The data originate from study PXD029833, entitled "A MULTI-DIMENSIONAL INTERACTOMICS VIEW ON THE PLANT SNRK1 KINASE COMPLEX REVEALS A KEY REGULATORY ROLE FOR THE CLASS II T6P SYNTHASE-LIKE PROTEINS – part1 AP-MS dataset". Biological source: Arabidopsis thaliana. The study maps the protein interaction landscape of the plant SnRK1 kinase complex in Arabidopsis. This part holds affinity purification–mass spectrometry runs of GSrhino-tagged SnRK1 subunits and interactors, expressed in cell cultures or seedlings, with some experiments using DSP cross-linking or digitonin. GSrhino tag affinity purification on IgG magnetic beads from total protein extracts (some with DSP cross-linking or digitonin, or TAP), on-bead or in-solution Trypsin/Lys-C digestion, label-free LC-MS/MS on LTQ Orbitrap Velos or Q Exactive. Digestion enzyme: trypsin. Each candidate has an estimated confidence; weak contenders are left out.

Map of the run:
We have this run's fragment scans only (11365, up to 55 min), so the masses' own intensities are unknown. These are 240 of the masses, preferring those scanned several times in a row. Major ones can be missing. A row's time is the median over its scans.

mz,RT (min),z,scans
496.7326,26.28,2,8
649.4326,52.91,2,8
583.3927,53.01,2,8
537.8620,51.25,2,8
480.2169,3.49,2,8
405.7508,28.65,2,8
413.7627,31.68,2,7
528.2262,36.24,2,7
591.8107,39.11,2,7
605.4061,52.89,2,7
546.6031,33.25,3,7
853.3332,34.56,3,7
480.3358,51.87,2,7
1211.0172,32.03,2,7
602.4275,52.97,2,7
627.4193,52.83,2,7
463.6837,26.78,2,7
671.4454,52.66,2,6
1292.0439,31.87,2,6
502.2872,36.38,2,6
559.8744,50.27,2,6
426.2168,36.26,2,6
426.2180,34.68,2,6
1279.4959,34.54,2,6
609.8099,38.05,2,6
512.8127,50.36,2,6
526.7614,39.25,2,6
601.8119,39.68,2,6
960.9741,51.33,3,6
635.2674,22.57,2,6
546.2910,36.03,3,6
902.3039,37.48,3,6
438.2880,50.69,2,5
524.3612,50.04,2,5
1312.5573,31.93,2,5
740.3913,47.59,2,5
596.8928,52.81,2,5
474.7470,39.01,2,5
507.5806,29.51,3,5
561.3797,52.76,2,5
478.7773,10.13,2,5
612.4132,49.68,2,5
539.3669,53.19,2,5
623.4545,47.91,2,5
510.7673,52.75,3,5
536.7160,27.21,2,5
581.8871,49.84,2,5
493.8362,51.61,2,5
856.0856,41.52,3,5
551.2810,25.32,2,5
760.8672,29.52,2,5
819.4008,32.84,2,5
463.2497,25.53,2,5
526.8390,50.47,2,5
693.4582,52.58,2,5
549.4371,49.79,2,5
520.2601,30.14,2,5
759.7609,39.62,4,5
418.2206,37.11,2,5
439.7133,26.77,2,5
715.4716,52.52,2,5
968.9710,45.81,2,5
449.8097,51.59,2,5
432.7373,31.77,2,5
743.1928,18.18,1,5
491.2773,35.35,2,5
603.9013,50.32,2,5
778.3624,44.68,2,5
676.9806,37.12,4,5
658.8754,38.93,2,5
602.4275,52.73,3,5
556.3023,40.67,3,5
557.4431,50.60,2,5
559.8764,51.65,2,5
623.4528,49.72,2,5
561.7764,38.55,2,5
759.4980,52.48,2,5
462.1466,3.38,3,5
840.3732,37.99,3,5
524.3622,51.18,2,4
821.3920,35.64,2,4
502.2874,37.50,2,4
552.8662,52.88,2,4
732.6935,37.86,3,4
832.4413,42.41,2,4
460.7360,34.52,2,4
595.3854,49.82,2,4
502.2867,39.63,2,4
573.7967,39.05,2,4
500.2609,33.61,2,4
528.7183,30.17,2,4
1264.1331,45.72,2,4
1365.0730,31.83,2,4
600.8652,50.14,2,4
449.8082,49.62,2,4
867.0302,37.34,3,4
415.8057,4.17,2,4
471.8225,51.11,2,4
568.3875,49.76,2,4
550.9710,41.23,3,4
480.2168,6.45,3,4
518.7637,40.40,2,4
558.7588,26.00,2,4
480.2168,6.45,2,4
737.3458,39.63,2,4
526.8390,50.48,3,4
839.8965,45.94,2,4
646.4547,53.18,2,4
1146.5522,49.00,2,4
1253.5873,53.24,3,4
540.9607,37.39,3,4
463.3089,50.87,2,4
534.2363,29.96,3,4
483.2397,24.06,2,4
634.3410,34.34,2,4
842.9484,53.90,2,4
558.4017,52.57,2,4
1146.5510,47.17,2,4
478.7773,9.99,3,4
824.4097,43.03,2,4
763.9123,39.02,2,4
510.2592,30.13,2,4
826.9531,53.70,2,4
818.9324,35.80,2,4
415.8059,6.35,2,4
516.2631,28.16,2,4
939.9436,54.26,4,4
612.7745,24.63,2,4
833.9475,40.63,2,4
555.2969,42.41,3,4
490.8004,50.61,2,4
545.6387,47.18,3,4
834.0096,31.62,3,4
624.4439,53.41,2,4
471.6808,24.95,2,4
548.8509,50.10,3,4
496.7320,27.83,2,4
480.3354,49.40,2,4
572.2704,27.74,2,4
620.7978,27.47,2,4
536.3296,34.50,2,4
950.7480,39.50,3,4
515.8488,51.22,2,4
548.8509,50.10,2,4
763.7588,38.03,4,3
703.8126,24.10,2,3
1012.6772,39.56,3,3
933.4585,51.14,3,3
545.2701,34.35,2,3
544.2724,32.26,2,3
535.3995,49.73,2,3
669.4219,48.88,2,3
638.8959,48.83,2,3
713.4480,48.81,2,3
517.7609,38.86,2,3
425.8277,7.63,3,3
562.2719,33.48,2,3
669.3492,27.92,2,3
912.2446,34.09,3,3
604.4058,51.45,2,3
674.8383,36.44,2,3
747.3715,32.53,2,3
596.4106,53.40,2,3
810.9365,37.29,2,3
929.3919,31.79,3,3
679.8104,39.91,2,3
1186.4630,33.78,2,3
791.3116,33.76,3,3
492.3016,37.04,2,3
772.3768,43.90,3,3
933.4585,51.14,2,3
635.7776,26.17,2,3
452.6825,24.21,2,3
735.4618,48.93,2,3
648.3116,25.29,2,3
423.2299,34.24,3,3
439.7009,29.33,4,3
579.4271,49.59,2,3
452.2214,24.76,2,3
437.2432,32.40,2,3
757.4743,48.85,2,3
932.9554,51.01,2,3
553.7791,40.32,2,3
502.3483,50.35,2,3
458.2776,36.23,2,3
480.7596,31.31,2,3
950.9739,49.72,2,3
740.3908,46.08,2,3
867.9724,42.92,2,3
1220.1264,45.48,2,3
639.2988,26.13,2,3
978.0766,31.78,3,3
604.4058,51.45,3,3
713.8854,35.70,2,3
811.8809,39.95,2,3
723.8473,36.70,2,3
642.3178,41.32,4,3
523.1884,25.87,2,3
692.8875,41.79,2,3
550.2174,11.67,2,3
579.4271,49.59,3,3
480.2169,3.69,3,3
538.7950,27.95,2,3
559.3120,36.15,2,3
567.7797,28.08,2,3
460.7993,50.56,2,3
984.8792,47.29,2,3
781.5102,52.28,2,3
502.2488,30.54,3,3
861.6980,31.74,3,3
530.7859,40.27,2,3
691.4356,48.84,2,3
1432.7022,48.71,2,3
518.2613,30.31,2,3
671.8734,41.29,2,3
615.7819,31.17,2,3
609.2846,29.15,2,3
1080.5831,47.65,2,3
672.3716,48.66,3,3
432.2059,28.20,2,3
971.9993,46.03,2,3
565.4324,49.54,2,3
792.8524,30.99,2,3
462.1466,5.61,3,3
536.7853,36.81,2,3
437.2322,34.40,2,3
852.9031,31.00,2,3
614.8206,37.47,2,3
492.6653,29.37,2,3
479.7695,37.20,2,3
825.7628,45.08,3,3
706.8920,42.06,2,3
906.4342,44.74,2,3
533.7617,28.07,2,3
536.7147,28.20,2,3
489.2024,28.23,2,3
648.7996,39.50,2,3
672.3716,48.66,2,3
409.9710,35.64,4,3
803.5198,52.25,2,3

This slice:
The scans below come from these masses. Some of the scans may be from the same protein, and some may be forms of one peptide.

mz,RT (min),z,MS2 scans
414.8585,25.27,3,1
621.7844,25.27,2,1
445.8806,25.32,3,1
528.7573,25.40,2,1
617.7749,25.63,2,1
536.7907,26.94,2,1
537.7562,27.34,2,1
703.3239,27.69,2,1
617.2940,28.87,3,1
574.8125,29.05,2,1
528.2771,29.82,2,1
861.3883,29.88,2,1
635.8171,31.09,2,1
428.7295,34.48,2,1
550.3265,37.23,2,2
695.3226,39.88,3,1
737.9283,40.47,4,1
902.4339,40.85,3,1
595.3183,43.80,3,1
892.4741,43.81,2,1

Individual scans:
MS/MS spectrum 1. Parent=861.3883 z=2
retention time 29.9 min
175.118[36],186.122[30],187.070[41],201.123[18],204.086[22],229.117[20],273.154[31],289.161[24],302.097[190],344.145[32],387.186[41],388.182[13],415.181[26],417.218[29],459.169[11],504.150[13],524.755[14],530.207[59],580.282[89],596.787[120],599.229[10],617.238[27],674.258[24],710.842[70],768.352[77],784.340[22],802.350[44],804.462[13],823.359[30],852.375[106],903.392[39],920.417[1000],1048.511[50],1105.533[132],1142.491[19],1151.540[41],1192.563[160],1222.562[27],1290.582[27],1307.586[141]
Fragment assignments:
y7	920.417
b3	302.097
y10	1192.563
y11	1307.586
y9	1105.533
y10²⁺	596.787
p-H2O²⁺	852.375
y4	580.282
y13²⁺	768.352
y12²⁺	710.842
b5	530.207
y8	1048.511
b8	802.350
b2	187.070
a4	387.186
y7-NH3	903.392
y1	175.118
int. DDL	344.145
int. SGK	273.154
int. GK	186.122
y6	823.359
y3	417.218
b6	617.238
b4	415.181
y2	289.161
b7	674.258
b8-H2O	784.340
int. DL	229.117
b11	1142.491
int. DL-CO	201.123
y8²⁺	524.755
int. DSGK	388.182
int. DDLD	459.169
b6-H2O	599.229
Matches:
1) ADDLDSGKPNEYQNR, high
Source protein: CBF1-interacting co-repressor CIR N-terminal domain-containing protein (AN1_LOCUS10939, A0A654F1U4)

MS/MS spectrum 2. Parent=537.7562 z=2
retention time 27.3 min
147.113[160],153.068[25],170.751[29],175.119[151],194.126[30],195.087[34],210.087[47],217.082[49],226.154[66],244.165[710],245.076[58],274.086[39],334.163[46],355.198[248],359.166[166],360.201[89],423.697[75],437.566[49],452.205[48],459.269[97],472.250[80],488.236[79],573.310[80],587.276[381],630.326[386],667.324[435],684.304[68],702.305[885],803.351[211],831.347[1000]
Fragment assignments:
b7	831.347
b6	702.305
y2	244.165
b5	587.276
y3-H2O	355.198
a7	803.351
b3	359.166
y1	147.113
b4	472.250
y4	488.236
y2-H2O	226.154
int. DE	245.076
int. DE-CO	217.082
Matches:
1) RSDIDDEPK, high
Source protein: CBF1-interacting co-repressor CIR N-terminal domain-containing protein (AN1_LOCUS10939, A0A654F1U4)

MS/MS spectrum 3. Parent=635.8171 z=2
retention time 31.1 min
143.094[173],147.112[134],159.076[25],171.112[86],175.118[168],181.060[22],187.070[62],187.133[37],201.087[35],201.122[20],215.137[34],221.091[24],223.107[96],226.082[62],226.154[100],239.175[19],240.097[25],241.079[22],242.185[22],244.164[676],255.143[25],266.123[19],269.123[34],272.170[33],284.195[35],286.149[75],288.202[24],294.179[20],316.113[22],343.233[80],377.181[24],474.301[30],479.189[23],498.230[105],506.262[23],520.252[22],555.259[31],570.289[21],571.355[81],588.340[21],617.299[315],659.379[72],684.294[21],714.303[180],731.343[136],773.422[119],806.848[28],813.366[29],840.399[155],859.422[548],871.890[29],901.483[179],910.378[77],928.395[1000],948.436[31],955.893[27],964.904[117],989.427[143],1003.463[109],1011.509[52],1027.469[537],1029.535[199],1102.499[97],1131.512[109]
Fragment assignments:
b8	928.395
y2	244.164
b9	1027.469
b6	714.303
y1	147.112
b4	498.230
y2-H2O	226.154
y3	343.233
b8-H2O	910.378
b2	286.149
b2-NH3	269.123
b7	813.366
Matches:
1) ERPDSEVDVPK, high
Source protein: RNA exonuclease 4 (Q9LK97)
Probably mixed in: NQQQNANSVLR (2+, m/z 636.33): y1 175.118, y2 288.202, y4 474.301, y5 588.340, y6 659.379, y7 773.422, y8 901.483, y9 1029.535

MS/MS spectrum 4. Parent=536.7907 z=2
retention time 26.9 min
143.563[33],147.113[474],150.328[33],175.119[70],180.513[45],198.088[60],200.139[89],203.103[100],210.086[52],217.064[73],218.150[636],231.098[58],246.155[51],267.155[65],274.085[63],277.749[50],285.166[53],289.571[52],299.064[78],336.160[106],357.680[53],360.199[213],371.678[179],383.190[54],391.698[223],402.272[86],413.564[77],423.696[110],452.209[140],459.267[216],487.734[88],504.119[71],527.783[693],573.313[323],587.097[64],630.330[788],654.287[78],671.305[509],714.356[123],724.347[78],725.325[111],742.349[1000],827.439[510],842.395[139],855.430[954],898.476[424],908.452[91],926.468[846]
Fragment assignments:
b6	742.349
b7	855.430
b8	926.468
p-H2O²⁺	527.783
y2	218.150
a7	827.439
b5	671.305
y1	147.113
a8	898.476
b6²⁺	371.678
a6	714.356
b6-NH3	725.325
b5²⁺	336.160
b8-H2O	908.452
y2-H2O	200.139
y4	402.272
b6-H2O	724.347
b5-NH3	654.287
b2-H2O	267.155
b2	285.166
Matches:
1) QREQEALAK, fairly high
Source protein: CBF1-interacting co-repressor CIR N-terminal domain-containing protein (AN1_LOCUS10939, A0A654F1U4)

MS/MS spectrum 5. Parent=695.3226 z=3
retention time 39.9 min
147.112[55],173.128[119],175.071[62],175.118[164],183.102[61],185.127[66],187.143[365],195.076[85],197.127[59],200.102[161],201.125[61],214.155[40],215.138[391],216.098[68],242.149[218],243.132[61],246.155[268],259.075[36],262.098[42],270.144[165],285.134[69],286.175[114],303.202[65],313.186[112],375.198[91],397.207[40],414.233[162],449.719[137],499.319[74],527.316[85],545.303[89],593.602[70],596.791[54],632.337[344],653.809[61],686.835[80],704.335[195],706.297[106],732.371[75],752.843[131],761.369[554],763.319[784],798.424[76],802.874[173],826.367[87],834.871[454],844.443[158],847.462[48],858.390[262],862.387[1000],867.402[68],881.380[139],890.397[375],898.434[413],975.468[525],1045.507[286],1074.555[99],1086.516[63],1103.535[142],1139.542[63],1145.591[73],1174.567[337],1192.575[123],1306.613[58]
Fragment assignments: nothing assigned
Matches: no peptide assigned
Part of the spectrum fits: TLAQIVGSEDEAR (2+, m/z 694.85): y1 175.118, b2 215.138, y2 246.155, b3 286.175, y3 375.198, b4 414.233, b5 527.316, y6 706.297, y7 763.319, y8 862.387, y9 975.468, y10 1103.535, y11 1174.567

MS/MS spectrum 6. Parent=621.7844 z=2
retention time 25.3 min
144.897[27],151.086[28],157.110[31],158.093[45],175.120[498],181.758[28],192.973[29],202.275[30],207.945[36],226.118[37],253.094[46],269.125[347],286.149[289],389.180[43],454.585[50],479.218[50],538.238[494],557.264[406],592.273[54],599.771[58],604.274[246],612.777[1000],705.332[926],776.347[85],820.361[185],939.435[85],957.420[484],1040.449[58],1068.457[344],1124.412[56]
Fragment assignments:
p-H2O²⁺	612.777
y5	705.332
y1	175.120
b4	538.238
y7	957.420
y8²⁺	557.264
b2-NH3	269.125
b8	1068.457
b2	286.149
y6	820.361
b6	776.347
y7²⁺	479.218
int. HD	253.094
y1-NH3	158.093
y1-H2O	157.110
Matches:
1) ERHDTHYER, high
Source protein: CBF1-interacting co-repressor CIR N-terminal domain-containing protein (AN1_LOCUS10939, A0A654F1U4)

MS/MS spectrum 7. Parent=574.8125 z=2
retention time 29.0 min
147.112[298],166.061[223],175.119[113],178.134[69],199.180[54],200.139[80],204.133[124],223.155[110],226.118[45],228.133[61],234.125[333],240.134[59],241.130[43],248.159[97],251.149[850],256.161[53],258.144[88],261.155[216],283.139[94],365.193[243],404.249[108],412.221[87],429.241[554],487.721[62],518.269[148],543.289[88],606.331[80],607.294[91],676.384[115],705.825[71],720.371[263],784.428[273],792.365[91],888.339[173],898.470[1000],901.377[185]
Fragment assignments:
y8	898.470
b2	251.149
y4	429.241
y1	147.112
y7	784.428
b6	720.371
b3	365.193
y2	261.155
y9²⁺	518.269
a2	223.155
int. NPA	283.139
y5	543.289
y4-NH3	412.221
b5	606.331
int. NL-CO	200.139
int. NL	228.133
Matches:
1) LHNLQNPANK, high
Source protein: DM2 domain-containing protein (At1g31760, A0A178W7A8)

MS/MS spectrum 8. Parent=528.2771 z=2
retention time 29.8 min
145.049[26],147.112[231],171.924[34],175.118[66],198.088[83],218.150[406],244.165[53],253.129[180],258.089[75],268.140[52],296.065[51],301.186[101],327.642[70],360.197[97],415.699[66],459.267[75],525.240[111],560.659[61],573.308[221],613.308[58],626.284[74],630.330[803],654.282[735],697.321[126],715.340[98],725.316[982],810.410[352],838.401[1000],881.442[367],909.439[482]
Relative to scan 4, this peptide measures about 17.03 Da lighter. The peaks in common include scan 4's y1 and y2. Moved by the same mass, divided by the ion's charge: scan 4's b2 to 268.140, b5 to 654.282, b5²⁺ to 327.642, b6 to 725.316, b7 to 838.401.
Fragment assignments:
b7	838.401
b6	725.316
b5	654.282
b8	909.439
y2	218.150
a8	881.442
a7	810.410
y1	147.112
a6	697.321
b4	525.240
a5	626.284
b5²⁺	327.642
b2	268.140
Matches:
1) (-17.03)-QREQEALAK, high
Source protein: CBF1-interacting co-repressor CIR N-terminal domain-containing protein (AN1_LOCUS10939, A0A654F1U4)

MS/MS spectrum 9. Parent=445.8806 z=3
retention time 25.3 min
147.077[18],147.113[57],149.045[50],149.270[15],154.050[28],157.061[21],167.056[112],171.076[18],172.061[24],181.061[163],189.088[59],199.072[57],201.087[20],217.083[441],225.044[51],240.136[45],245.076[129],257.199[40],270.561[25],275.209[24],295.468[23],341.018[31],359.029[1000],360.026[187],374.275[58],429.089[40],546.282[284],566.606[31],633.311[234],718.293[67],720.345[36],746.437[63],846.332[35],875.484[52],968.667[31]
Fragment assignments:
a2	217.083
y9²⁺	546.282
b2	245.076
b6	718.293
y6	746.437
y3	374.275
y1	147.113
y7	875.484
y2-H2O	257.199
y2	275.209
Matches:
1) DESEEKEDVKK, high
Source protein: Proline-rich spliceosome-associated (PSP) family protein (At4g21660, A0A1P8B4Y6)

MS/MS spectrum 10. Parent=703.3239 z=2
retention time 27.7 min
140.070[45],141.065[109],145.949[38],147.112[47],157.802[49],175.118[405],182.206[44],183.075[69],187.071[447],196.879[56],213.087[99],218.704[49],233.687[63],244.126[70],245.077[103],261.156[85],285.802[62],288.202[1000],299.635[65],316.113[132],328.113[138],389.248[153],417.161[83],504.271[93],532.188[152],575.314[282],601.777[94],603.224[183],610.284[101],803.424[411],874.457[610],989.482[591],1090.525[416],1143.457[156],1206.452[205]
Fragment assignments:
y8	874.457
y9	989.482
b2	187.071
y10	1090.525
y7	803.424
y5	575.314
b6	603.224
y3	389.248
b5	532.188
b3	316.113
int. DE	245.077
y11²⁺	610.284
y11-NH3²⁺	601.777
y4	504.271
y2	261.156
b4	417.161
y2-NH3	244.126
y1	147.112
Matches:
1) ADETDAVEADKNK, high
Source protein: CBF1-interacting co-repressor CIR N-terminal domain-containing protein (AN1_LOCUS10939, A0A654F1U4)

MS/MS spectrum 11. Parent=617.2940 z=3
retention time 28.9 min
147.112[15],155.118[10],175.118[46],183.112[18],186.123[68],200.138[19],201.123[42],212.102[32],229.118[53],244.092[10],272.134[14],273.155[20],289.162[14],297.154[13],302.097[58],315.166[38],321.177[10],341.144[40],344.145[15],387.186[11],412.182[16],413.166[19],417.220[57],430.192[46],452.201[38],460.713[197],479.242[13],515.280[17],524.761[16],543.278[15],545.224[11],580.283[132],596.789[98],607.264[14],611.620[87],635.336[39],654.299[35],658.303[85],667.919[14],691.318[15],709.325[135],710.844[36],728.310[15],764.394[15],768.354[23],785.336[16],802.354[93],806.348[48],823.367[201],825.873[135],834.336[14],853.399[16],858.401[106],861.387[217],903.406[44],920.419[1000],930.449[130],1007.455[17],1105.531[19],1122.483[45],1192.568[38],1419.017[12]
Against scan 1, this peptide measures about 128.10 Da heavier. Shared peaks include that scan's y6, y7, y8²⁺, y9, y10, y10²⁺, y12²⁺ and y13²⁺. Moved by the same mass: scan 1's b2 to 315.166 (b3 here), b3 to 430.192 (b4 here), b4 to 543.278 (b5 here), b5 to 658.303 (b6 here), b7 to 802.354 (b8 here).
Fragment assignments:
y7	920.419
y15²⁺	861.387
y6	823.367
y7²⁺	460.713
y14²⁺	825.873
y5	709.325
y4	580.283
b9	930.449
y10²⁺	596.789
b8	802.354
p-NH3³⁺	611.620
b6	658.303
int. GK	186.123
int. ADD	302.097
y3	417.220
int. DL	229.118
y6-NH3	806.348
b4	430.192
y1	175.118
int. DL-CO	201.123
int. PNE	341.144
y10	1192.568
b3	315.166
y7-NH3²⁺	452.201
y12²⁺	710.844
y11²⁺	654.299
int. PN	212.102
y13²⁺	768.354
int. SGK	273.155
b2	200.138
y9	1105.531
b4-NH3	413.166
b2-NH3	183.112
a5	515.280
y8²⁺	524.761
b8-NH3	785.336
int. DDL	344.145
b5	543.278
b7-NH3	728.310
y5-H2O	691.318
y2	289.162
y2-NH3	272.134
b3-H2O	297.154
int. NE	244.092
Matches:
1) KADDLDSGKPNEYQNR, high
Source protein: CBF1-interacting co-repressor CIR N-terminal domain-containing protein (AN1_LOCUS10939, A0A654F1U4)

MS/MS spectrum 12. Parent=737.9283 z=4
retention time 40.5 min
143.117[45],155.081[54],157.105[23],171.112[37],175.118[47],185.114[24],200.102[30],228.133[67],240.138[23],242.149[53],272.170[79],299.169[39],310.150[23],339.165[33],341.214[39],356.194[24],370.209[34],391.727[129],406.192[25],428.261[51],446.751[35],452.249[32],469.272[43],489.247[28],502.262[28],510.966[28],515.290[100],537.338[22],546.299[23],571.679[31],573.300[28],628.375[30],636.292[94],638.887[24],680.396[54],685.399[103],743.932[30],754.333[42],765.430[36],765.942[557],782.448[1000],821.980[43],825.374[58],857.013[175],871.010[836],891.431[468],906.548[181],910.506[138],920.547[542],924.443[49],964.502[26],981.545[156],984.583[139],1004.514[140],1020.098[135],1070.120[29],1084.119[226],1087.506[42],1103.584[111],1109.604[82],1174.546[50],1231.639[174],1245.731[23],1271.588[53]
Fragment assignments: nothing assigned
Matches: not identified
Part of the spectrum fits: TTPSYVAFTDSER (2+, m/z 737.35): y1 175.118, y6 754.333, y7 825.374, y8 924.443, y9 1087.506, y11 1271.588

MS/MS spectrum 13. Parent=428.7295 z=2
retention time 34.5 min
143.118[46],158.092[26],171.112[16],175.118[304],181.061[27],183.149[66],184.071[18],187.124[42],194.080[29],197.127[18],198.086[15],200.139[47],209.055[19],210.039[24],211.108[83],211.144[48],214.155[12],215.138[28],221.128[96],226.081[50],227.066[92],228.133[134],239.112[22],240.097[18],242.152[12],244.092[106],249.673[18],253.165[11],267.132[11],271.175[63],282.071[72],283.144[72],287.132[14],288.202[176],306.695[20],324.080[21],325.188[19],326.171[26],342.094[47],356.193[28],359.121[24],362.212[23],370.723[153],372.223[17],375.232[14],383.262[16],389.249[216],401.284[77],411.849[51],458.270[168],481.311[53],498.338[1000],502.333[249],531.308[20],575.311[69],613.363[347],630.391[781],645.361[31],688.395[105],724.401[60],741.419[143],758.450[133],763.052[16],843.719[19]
Fragment assignments:
y4	498.338
y5	613.363
y1	175.118
y2	288.202
y6	741.419
b2	244.092
b2-NH3	227.066
y3	401.284
int. PI-CO	183.149
y2-NH3	271.175
y6-NH3	724.401
y4-NH3	481.311
b2-H2O	226.081
int. PI	211.144
b3-NH3	342.094
int. DPI	326.171
y1-NH3	158.092
b3	359.121
y6-H2O²⁺	362.212
y4²⁺	249.673
Matches:
1) DQDPIIR, high
Source protein: 26S proteasome non-ATPase regulatory subunit 1 homolog A (RPN2A, O48844) (or a close relative)
Probably mixed in: VQQITIR (2+, m/z 429.26): b2 228.133, b3 356.193, y3 389.249, y4 502.333, y5 630.391, y6 758.450

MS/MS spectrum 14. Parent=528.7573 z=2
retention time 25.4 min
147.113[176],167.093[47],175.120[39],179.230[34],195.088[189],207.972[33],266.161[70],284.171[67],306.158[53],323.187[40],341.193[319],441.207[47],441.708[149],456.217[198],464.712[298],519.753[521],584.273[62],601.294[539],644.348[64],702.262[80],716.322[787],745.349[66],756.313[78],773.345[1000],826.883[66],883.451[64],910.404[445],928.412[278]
Fragment assignments:
b7	773.345
b6	716.322
b5	601.294
p-H2O²⁺	519.753
b8	910.404
y3	341.193
y4	456.217
int. GH	195.088
y1	147.113
y8-H2O²⁺	441.708
b7-NH3	756.313
y2-H2O	266.161
y2	284.171
a7	745.349
b5-NH3	584.273
int. GH-CO	167.093
Matches:
1) RSELDDGHK, high
Source protein: CBF1-interacting co-repressor CIR N-terminal domain-containing protein (AN1_LOCUS10939, A0A654F1U4)

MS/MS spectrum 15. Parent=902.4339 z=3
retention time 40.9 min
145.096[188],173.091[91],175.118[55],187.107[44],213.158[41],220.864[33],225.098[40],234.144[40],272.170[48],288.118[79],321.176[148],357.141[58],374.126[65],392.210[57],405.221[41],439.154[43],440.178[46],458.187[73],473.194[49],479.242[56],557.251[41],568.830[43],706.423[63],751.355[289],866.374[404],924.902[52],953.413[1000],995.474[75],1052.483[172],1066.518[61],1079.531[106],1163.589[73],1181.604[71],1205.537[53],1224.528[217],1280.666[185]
Fragment assignments:
y10	953.413
y9	866.374
y8	751.355
y13	1224.528
a2	145.096
b13	1280.666
y11	1052.483
y3	321.176
b2	173.091
b3	288.118
b5-H2O	458.187
b12-H2O	1163.589
b12	1181.604
int. SNGD	374.126
b4-H2O	357.141
y4	392.210
y5	479.242
int. SV	187.107
b6-H2O	557.251
int. LV	213.158
int. HS	225.098
y2	234.144
Matches:
1) TADSTVALVHSVVSNGDVSN(+0.98)GNTSASSK, fairly high
Source protein: Proline-rich spliceosome-associated (PSP) family protein (At4g21660, A0A1P8B4Y6)

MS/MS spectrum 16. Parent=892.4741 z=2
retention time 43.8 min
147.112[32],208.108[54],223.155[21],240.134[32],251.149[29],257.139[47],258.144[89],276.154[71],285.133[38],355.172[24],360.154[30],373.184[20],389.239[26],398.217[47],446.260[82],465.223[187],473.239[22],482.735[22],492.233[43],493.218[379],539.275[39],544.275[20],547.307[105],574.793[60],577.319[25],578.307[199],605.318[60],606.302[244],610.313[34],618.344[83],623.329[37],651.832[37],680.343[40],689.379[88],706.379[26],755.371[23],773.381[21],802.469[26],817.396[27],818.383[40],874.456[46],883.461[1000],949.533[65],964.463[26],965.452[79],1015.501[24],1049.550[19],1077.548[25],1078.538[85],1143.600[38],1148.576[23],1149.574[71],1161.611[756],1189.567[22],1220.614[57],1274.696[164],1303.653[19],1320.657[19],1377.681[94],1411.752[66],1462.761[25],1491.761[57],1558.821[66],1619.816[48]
Fragment assignments:
p-H2O²⁺	883.461
y11	1161.611
b4-NH3	493.218
b5-NH3	606.302
y12	1274.696
y5	547.307
b13-H2O	1377.681
y2-H2O	258.144
y7	689.379
b9-NH3	1078.538
y6	618.344
y4	446.260
b8-NH3	965.452
b10-NH3	1149.574
y2	276.154
y14	1558.821
y13	1411.752
y9	949.533
b10-H2O²⁺	574.793
b5-H2O	605.318
b14-NH3	1491.761
b11-NH3	1220.614
b2-H2O	208.108
b15-H2O	1619.816
int. FHL	398.217
int. FH-CO	257.139
b4-H2O	492.233
b7-NH3	818.383
b9-H2O²⁺	539.275
int. FH	285.133
y11-H2O	1143.600
b5	623.329
b11-H2O²⁺	610.313
y1	147.112
int. PDF	360.154
int. HL	251.149
b7-H2O	817.396
y8	802.469
b8-H2O	964.463
y3	389.239
y13²⁺	706.379
b9-H2O	1077.548
b3-H2O	355.172
b10-H2O	1148.576
int. LPDF	473.239
b8-H2O²⁺	482.735
int. HL-CO	223.155
b3	373.184
int. PDFIA	544.275
Matches:
1) QPFHLPDFIAATGIEK, high
Source protein: Proline-rich spliceosome-associated (PSP) family protein (At4g21660, A0A1P8B4Y6)

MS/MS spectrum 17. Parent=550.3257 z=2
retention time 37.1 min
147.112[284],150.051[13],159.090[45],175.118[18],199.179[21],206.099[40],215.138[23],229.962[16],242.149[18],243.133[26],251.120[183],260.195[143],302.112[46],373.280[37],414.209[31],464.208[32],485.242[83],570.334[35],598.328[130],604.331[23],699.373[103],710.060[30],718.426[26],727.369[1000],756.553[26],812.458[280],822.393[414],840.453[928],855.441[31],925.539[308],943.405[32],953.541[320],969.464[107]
Fragment assignments:
b6	727.369
b7	840.453
b8	953.541
a8	925.539
y1	147.112
a7	812.458
y2	260.195
b5	598.328
a6	699.373
y3	373.280
a5	570.334
int. EI	243.133
int. EI-CO	215.138
Matches:
1) NVVREEILK, low
Source protein: Integrase catalytic domain-containing protein (AXX17_ATUG02310, A0A178U5W3), if the peptide is right

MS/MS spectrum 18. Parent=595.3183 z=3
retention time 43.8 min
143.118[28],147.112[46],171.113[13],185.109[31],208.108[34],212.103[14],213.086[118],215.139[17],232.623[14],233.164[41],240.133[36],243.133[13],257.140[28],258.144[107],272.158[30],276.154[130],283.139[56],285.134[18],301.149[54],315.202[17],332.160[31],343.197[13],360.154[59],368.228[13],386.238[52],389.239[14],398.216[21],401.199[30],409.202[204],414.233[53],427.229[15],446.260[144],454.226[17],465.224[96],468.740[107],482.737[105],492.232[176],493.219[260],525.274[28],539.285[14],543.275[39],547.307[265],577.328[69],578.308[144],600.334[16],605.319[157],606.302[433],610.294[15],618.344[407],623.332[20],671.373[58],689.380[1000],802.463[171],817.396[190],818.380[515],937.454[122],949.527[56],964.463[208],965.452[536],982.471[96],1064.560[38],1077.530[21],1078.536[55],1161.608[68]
The same neutral mass as scan 16, in a different charge state and at about the same time. Shared peaks include scan 16's y3, y4, y5, y6, y7, y8, y9 and y11.
Fragment assignments:
y7	689.380
b8-NH3	965.452
b7-NH3	818.380
b5-NH3	606.302
y6	618.344
y5	547.307
b4-NH3	493.219
b8-H2O	964.463
b7-H2O²⁺	409.202
b7-H2O	817.396
b4-H2O	492.232
y8	802.463
b5-H2O	605.319
y4	446.260
y2	276.154
int. PD	213.086
y2-H2O	258.144
b8-H2O²⁺	482.737
b8	982.471
y11	1161.608
int. PDF	360.154
y7-H2O	671.373
y9	949.527
b9-NH3	1078.536
int. AATG	301.149
y1	147.112
y10	1064.560
b2-H2O	208.108
int. TGI	272.158
int. TGIE	401.199
int. GI-CO	143.118
int. FH-CO	257.140
int. FHL	398.216
b5	623.332
int. FH	285.134
int. IE-CO	215.139
y6-H2O	600.334
y3	389.239
int. IE	243.133
int. ATGI	343.197
int. GI	171.113
Matches:
1) QPFHLPDFIAATGIEK, high
Source protein: Proline-rich spliceosome-associated (PSP) family protein (At4g21660, A0A1P8B4Y6)

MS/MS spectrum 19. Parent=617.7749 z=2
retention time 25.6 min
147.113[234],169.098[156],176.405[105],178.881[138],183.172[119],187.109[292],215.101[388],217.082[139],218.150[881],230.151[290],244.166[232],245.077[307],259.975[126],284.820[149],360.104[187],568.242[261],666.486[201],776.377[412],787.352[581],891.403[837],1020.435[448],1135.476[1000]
Fragment assignments:
y10	1135.476
y2	218.150
y8	891.403
y9	1020.435
y7	776.377
b2	215.101
int. DE	245.077
a2	187.109
y10²⁺	568.242
y1	147.113
int. DED	360.104
int. DE-CO	217.082
Matches:
1) VDEDADEKDAK, high
Source protein: Ubiquitin carboxyl-terminal hydrolase 26 (AT9943_LOCUS13164, A0A7G2ESJ4)

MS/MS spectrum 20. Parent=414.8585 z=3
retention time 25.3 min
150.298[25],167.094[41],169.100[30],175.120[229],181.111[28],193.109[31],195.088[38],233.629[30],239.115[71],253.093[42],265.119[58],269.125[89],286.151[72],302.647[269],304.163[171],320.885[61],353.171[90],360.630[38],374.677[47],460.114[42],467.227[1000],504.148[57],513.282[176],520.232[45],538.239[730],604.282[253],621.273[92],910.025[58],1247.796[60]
The same neutral mass as scan 6, in a different charge state and at about the same time. Recurring here: that scan's b2, b4 and y1.
Fragment assignments:
y3	467.227
b4	538.239
y4²⁺	302.647
y4	604.282
y1	175.120
y2	304.163
b5-H2O	621.273
y5²⁺	353.171
b2-NH3	269.125
b2	286.151
int. TH	239.115
b4-H2O	520.232
int. HD	253.093
Matches:
1) ERHDTHYER, high
Source protein: CBF1-interacting co-repressor CIR N-terminal domain-containing protein (AN1_LOCUS10939, A0A654F1U4)

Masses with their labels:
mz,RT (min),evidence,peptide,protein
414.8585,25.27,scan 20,ERHDTHYER,CBF1-interacting co-repressor CIR N-terminal domain-containing protein (A0A654F1U4)
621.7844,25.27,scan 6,ERHDTHYER,CBF1-interacting co-repressor CIR N-terminal domain-containing protein (A0A654F1U4)
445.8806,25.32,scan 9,DESEEKEDVKK,Proline-rich spliceosome-associated (PSP) family protein (A0A1P8B4Y6)
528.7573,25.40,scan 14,RSELDDGHK,CBF1-interacting co-repressor CIR N-terminal domain-containing protein (A0A654F1U4)
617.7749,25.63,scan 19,VDEDADEKDAK,Ubiquitin carboxyl-terminal hydrolase 26 (A0A7G2ESJ4)
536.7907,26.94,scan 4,QREQEALAK,CBF1-interacting co-repressor CIR N-terminal domain-containing protein (A0A654F1U4)
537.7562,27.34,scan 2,RSDIDDEPK,CBF1-interacting co-repressor CIR N-terminal domain-containing protein (A0A654F1U4)
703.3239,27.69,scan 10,ADETDAVEADKNK,CBF1-interacting co-repressor CIR N-terminal domain-containing protein (A0A654F1U4)
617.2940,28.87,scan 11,KADDLDSGKPNEYQNR,CBF1-interacting co-repressor CIR N-terminal domain-containing protein (A0A654F1U4)
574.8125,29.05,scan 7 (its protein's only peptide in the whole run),LHNLQNPANK,DM2 domain-containing protein (A0A178W7A8) (rests on one peptide)
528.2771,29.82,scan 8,(-17.03)-QREQEALAK,CBF1-interacting co-repressor CIR N-terminal domain-containing protein (A0A654F1U4)
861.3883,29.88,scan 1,ADDLDSGKPNEYQNR,CBF1-interacting co-repressor CIR N-terminal domain-containing protein (A0A654F1U4)
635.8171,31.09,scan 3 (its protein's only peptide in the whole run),ERPDSEVDVPK,RNA exonuclease 4 (Q9LK97) (rests on one peptide)
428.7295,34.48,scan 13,DQDPIIR,RPN2A (or a close relative)
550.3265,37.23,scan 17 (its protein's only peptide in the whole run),NVVREEILK (only a guess),"Integrase catalytic domain-containing protein (A0A178U5W3), if the peptide is right (rests on one peptide)"
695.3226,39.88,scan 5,not assigned,-
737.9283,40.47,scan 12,not assigned,-
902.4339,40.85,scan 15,TADSTVALVHSVVSNGDVSN(+0.98)GNTSASSK,Proline-rich spliceosome-associated (PSP) family protein (A0A1P8B4Y6)
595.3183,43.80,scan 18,QPFHLPDFIAATGIEK,Proline-rich spliceosome-associated (PSP) family protein (A0A1P8B4Y6)
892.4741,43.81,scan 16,QPFHLPDFIAATGIEK,Proline-rich spliceosome-associated (PSP) family protein (A0A1P8B4Y6)

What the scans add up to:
- Scans 1, 2, 4, 6, 8, 10, 11, 14 and 20: 7 peptides of CBF1-interacting co-repressor CIR N-terminal domain-containing protein (AN1_LOCUS10939, A0A654F1U4). These scans cover residues 143-151, 254-262, 265-273, 335-343, 378-393 and 431-443 of its 493 residues.
- Scans 9, 15, 16 and 18: 3 peptides of Proline-rich spliceosome-associated (PSP) family protein (At4g21660, A0A1P8B4Y6). These scans cover residues 2-29, 120-130 and 317-332 of its 678 residues.